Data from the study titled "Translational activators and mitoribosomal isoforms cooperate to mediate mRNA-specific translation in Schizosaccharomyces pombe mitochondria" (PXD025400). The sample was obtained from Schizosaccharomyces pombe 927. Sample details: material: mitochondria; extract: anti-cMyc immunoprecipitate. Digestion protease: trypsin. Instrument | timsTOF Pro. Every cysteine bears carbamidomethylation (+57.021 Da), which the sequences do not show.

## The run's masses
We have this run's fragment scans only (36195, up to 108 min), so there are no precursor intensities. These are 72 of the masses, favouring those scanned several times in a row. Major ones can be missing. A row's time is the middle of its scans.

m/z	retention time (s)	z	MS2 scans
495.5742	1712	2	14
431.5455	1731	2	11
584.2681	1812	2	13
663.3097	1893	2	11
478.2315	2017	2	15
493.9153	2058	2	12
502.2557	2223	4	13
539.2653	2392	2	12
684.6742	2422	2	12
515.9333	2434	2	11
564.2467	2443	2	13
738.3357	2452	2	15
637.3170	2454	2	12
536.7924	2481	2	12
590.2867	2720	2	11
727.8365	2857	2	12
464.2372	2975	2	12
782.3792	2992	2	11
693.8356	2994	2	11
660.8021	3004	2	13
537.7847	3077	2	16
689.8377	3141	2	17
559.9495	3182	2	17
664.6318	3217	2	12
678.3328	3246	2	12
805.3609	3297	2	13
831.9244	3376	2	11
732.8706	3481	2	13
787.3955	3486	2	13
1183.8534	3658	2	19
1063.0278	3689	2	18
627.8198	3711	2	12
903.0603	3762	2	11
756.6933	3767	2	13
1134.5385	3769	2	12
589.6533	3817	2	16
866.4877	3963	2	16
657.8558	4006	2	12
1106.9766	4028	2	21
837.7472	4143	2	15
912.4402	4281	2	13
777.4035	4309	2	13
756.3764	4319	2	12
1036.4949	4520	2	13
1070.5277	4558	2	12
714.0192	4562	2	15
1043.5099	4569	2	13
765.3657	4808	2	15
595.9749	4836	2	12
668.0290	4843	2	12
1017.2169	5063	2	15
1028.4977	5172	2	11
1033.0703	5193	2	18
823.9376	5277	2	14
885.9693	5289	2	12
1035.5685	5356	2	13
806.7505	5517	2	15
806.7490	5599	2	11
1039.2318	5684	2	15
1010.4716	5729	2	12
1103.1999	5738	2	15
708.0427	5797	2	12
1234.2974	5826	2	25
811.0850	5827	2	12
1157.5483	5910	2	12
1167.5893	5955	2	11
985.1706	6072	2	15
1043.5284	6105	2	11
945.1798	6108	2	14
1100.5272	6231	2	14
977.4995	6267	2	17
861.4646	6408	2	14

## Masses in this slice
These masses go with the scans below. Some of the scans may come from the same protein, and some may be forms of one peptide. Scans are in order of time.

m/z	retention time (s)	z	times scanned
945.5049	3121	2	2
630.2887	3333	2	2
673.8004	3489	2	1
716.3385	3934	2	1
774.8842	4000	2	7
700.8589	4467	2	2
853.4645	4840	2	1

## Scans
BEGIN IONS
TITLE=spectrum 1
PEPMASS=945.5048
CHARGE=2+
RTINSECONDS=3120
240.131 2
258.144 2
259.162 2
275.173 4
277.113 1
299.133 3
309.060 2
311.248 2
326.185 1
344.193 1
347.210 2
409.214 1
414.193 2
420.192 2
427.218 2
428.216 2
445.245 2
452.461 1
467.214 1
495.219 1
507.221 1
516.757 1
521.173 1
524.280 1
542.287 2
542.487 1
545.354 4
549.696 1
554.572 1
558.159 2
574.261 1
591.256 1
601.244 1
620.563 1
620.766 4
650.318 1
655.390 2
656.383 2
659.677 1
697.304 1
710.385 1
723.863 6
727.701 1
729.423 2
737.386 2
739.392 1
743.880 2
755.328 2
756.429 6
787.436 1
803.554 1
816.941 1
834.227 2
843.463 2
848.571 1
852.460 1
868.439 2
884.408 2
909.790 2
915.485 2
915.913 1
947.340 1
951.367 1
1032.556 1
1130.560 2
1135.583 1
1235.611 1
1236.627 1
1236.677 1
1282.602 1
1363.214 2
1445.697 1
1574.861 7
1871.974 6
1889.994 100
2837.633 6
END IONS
Interpreted peaks: {"p": 1889.99, "b7": 756.43, "y2": 275.17, "b3-H2O": 299.13, "b4": 445.25, "b5": 542.29, "b6": 655.39, "y7": 729.42, "y2-NH3": 258.14, "b4-NH3": 428.22, "y11": 1235.61, "b7-NH3": 739.39, "b9": 1032.56, "b5-H2O": 524.28, "y14²⁺": 787.44}
Assignment: TSQKPITFEEGQVVAQK
Estimated probability: 90%
Source protein: GTP-binding protein rho5 (rho5, Q9HE04)

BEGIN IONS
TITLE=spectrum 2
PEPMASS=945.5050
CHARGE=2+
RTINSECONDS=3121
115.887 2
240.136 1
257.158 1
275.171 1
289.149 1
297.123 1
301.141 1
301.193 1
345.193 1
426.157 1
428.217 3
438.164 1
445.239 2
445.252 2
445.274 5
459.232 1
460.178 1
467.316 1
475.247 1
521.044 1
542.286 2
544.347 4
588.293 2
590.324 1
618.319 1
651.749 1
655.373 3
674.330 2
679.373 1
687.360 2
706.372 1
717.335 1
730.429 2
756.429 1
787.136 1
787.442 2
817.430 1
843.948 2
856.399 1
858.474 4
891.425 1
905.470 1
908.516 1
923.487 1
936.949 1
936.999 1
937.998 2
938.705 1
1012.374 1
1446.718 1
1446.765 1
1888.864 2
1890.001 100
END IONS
Same precursor as scan 1 and at about the same time. The peaks in common include that scan's b4, b5, b7, y2 and y14²⁺.
Interpreted peaks: {"p": 1890.00, "y4": 445.27, "y5": 544.35, "y8": 858.47, "b4-NH3": 428.22, "b6": 655.37, "y14²⁺": 787.44, "b4": 445.24, "b5": 542.29, "p-NH3²⁺": 937.00, "a3": 289.15, "y2": 275.17, "b7": 756.43, "y11²⁺": 618.32}
Assignment: TSQKPITFEEGQVVAQK
Estimated probability: 99%
Source protein: GTP-binding protein rho5 (rho5, Q9HE04)

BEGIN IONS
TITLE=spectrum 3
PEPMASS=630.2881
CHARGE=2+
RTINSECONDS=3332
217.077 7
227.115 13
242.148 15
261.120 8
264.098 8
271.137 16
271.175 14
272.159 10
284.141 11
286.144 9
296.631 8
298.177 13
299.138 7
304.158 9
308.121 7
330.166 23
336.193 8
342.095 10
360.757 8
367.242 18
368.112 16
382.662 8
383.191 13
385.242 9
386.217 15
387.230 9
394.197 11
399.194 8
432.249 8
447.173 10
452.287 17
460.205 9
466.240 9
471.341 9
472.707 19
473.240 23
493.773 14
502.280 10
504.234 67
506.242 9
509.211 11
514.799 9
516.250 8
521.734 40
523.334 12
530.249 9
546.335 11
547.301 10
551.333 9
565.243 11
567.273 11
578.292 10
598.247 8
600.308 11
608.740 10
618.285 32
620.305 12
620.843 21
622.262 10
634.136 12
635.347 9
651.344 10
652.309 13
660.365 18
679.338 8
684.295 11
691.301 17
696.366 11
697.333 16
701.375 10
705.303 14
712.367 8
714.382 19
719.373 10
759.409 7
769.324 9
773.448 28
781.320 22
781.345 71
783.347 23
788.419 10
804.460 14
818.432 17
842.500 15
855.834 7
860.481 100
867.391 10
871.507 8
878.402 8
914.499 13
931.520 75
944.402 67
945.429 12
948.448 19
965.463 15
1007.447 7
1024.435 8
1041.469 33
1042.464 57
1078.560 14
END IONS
Interpreted peaks: {"y6": 781.35, "y4": 504.23, "y7": 944.40, "y8": 1041.47, "y5": 618.29, "y7²⁺": 472.71, "y2": 304.16, "y2-H2O": 286.14, "y8-NH3": 1024.44, "y6-NH3²⁺": 382.66}
Assignment: AFPYYNAEER
Estimated probability: 99%
Source protein: Uncharacterized protein PB1E7.11c (SPAPB1E7.11c, Q9C0Z8)

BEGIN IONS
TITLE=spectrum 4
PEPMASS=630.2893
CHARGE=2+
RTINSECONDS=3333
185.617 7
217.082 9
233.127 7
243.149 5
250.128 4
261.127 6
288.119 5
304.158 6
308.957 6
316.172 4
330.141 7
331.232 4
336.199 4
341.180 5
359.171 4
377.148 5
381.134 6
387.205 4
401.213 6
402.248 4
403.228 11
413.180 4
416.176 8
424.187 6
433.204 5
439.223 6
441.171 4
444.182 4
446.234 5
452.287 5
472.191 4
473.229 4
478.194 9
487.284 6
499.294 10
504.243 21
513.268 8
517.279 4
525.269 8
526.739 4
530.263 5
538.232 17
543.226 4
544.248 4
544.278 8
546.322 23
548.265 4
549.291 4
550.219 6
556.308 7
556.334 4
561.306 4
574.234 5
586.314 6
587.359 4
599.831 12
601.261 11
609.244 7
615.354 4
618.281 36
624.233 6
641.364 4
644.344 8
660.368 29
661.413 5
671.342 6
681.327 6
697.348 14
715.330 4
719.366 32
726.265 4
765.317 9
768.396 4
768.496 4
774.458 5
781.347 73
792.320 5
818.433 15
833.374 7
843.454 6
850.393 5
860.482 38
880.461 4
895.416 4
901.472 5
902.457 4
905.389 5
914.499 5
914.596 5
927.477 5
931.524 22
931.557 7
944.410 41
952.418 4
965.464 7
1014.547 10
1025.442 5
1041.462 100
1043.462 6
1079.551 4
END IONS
The same precursor as scan 3 and at about the same time. Recurring here: that scan's y2, y4, y5, y6, y7 and y8.
Interpreted peaks: {"y8": 1041.46, "y6": 781.35, "y7": 944.41, "y5": 618.28, "y4": 504.24, "internal PYYN": 538.23, "y5-NH3": 601.26, "internal YNAE": 478.19, "y3-NH3": 416.18, "y2": 304.16, "internal PYY": 424.19, "y3": 433.20}
Assignment: AFPYYNAEER
Estimated probability: 99%
Source protein: Uncharacterized protein PB1E7.11c (SPAPB1E7.11c, Q9C0Z8)

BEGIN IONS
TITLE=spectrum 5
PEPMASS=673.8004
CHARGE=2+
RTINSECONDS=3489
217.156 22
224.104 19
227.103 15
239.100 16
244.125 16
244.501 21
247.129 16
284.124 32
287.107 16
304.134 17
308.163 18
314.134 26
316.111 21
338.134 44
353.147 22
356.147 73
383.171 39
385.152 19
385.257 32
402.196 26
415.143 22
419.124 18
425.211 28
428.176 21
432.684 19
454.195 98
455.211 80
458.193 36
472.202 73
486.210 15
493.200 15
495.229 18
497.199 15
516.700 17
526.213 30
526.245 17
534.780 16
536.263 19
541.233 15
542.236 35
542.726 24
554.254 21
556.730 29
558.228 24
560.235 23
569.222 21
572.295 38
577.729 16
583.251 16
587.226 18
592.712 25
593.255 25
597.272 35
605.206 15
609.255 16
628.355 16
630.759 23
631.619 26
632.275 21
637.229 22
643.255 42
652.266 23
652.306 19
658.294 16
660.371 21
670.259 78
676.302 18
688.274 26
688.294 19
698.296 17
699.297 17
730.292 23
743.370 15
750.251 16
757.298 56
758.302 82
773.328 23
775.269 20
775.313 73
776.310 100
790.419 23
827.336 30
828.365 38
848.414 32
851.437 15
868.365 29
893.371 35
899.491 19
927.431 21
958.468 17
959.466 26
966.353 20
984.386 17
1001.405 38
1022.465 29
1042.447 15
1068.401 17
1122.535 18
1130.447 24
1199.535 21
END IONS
Interpreted peaks: {"b7-H2O": 670.26, "b8": 775.31, "b8-H2O": 757.30, "y5": 572.30, "b10": 1001.41, "b5": 458.19, "b7": 688.27, "b11": 1130.45, "y2": 217.16, "b6-H2O": 569.22, "b6": 587.23}
Assignment: TDSPGETSPEEVV
Estimated probability: 99%
Source protein: Probable metal homeostasis protein bsd1 (bsd1, Q9P3T9)

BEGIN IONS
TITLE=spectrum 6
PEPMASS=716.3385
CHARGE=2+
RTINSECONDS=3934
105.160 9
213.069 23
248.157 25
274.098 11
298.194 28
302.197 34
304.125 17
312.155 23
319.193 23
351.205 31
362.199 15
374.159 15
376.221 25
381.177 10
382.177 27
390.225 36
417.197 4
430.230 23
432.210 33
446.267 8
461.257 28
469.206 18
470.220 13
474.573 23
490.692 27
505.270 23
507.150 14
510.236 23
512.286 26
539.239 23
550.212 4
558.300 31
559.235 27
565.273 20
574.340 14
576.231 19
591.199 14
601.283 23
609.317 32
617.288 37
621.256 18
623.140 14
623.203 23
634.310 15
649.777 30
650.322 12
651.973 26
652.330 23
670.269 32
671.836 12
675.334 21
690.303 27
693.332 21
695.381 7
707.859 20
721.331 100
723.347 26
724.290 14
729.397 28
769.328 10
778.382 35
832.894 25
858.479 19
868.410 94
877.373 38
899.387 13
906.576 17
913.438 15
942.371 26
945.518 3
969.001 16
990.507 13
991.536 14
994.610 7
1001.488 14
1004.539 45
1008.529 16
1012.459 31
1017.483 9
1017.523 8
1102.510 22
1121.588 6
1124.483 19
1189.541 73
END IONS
Interpreted peaks: {"y7": 721.33, "y8": 868.41, "y11": 1189.54, "y6-NH3": 617.29, "internal SFF": 382.18, "y2": 248.16, "y4": 376.22, "b3-H2O": 312.16, "y5": 505.27, "y3": 319.19, "y10": 1102.51, "b6-H2O": 693.33, "y6": 634.31, "b4": 417.20}
Assignment: EISSFFSEEGATK
Estimated probability: 99%
Source protein: Uncharacterized protein PB1E7.11c (SPAPB1E7.11c, Q9C0Z8)

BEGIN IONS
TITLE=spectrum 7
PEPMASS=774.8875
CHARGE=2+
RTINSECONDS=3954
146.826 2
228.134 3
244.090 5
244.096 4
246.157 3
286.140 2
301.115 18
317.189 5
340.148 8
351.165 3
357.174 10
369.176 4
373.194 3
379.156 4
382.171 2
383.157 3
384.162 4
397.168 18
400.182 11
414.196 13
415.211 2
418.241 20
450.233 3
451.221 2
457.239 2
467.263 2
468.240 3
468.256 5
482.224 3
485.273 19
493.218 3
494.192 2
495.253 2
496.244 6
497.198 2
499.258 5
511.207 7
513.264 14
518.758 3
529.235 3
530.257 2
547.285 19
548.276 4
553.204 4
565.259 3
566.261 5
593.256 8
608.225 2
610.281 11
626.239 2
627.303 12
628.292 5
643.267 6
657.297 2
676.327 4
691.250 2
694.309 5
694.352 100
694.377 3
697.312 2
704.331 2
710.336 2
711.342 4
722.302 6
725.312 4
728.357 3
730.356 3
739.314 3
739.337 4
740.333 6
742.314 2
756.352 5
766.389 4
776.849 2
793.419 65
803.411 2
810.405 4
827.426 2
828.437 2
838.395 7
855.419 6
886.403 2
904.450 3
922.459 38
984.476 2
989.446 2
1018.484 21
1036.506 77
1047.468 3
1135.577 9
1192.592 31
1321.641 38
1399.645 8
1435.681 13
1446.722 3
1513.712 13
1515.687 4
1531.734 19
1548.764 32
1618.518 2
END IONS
Interpreted peaks: {"y6": 694.35, "y9": 1036.51, "y7": 793.42, "y12": 1321.64, "y8": 922.46, "p": 1548.76, "y11": 1192.59, "y9-H2O": 1018.48, "y4": 418.24, "a5": 485.27, "y5": 547.29, "b4-NH3": 397.17, "internal NEG": 301.12, "b5": 513.26, "b4": 414.20, "y13": 1435.68, "b6": 627.30, "internal NEGV": 400.18, "b6-NH3": 610.28, "b3": 357.17, "y10": 1135.58, "b3-NH3": 340.15, "b8-NH3": 838.40, "b8": 855.42, "b5-NH3": 496.24, "b7": 756.35, "y3": 317.19, "b7-NH3": 739.34, "y2": 246.16, "y8-H2O": 904.45, "b2": 228.13, "a7": 728.36, "y9²⁺": 518.76, "b9-H2O": 984.48, "a8": 827.43, "y5-NH3": 530.26, "internal EGV": 286.14, "b5-H2O": 495.25}
Assignment: LNEGVNEVFETAAR
Estimated probability: 99%
Source protein: GTP-binding protein rho5 (rho5, Q9HE04)

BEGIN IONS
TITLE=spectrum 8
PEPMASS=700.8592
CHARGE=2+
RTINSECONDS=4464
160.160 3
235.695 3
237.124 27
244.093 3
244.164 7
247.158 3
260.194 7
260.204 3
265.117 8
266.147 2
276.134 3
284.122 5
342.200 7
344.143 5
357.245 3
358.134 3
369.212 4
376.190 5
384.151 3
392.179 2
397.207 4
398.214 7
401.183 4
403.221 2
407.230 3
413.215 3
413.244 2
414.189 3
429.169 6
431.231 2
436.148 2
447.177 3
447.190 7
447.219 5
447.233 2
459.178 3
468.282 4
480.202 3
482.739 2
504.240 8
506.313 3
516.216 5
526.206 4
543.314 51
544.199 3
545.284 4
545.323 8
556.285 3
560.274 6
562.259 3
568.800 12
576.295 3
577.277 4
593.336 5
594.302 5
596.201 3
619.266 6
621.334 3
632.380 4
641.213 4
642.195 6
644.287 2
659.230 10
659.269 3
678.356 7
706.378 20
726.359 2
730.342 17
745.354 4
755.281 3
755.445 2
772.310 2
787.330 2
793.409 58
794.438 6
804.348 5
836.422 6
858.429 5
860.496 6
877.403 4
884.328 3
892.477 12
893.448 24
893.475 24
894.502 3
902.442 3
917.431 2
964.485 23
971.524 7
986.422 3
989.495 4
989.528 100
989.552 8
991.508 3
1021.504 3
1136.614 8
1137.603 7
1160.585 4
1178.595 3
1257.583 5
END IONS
Interpreted peaks: {"y9": 989.53, "y7": 793.41, "y5": 543.31, "a2": 237.12, "y6": 706.38, "y10²⁺": 568.80, "y8": 892.48, "b2": 265.12, "y9-H2O": 971.52, "internal YPAD": 447.19, "y2": 260.19, "internal PAD": 284.12, "y7²⁺": 397.21, "internal FPVS": 431.23}
Assignment: TYFPVSYPADIK
Estimated probability: 99%
Source protein: Uncharacterized protein PB1E7.11c (SPAPB1E7.11c, Q9C0Z8)

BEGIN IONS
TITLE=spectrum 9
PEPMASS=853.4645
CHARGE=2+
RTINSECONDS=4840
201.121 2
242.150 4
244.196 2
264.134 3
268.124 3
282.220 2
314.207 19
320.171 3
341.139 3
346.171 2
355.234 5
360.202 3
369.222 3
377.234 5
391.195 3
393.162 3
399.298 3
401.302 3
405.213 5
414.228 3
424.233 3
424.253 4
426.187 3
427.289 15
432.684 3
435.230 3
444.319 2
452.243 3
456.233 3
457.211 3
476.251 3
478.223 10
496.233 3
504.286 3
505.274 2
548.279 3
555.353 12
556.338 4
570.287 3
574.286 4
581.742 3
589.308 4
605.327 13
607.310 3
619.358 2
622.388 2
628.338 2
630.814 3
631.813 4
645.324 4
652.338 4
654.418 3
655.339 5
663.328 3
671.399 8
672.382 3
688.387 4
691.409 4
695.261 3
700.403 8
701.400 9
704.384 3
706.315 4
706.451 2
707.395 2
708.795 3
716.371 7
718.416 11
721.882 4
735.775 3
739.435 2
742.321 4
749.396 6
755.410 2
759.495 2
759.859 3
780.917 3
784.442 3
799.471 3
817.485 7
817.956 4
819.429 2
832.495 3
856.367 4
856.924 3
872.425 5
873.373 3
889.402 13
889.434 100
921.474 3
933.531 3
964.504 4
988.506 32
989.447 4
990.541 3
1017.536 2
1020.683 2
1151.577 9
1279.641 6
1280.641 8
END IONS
Interpreted peaks: {"y8": 889.43, "y9": 988.51, "b3": 314.21, "b4": 427.29, "b5": 555.35, "b6": 718.42, "y4": 478.22, "y10": 1151.58, "b6-NH3": 701.40, "y11 isotope": 1280.64, "b6-H2O": 700.40, "b7": 817.49, "y11": 1279.64, "internal LLQ": 355.23, "y8-NH3": 872.43, "internal LQY": 405.21, "y5-NH3": 574.29, "y11-NH3²⁺": 631.81, "internal LQ": 242.15, "y3": 391.20, "b7-H2O": 799.47, "a4": 399.30, "internal LQYV": 504.29, "b2": 201.12}
Assignment: SLLLQYVPSNISSER
Estimated probability: 99%
Source protein: Uncharacterized protein PB1E7.11c (SPAPB1E7.11c, Q9C0Z8)

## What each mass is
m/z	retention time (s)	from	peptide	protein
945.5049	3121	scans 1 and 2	TSQKPITFEEGQVVAQK	rho5
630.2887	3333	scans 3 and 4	AFPYYNAEER	SPAPB1E7.11c
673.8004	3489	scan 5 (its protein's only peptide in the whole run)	TDSPGETSPEEVV	bsd1 (rests on one peptide)
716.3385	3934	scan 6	EISSFFSEEGATK	SPAPB1E7.11c
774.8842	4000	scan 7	LNEGVNEVFETAAR	rho5
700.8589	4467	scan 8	TYFPVSYPADIK	SPAPB1E7.11c
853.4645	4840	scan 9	SLLLQYVPSNISSER	SPAPB1E7.11c

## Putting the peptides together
- Scans 1, 2 and 7: 2 peptides of GTP-binding protein rho5 (rho5, Q9HE04). These scans cover residues 135-151 and 164-177 of its 200 residues.
- Scans 3, 4, 6, 8 and 9: 4 peptides of Uncharacterized protein PB1E7.11c (SPAPB1E7.11c, Q9C0Z8). These scans cover residues 40-51, 64-73, 109-121 and 181-195 of its 319 residues.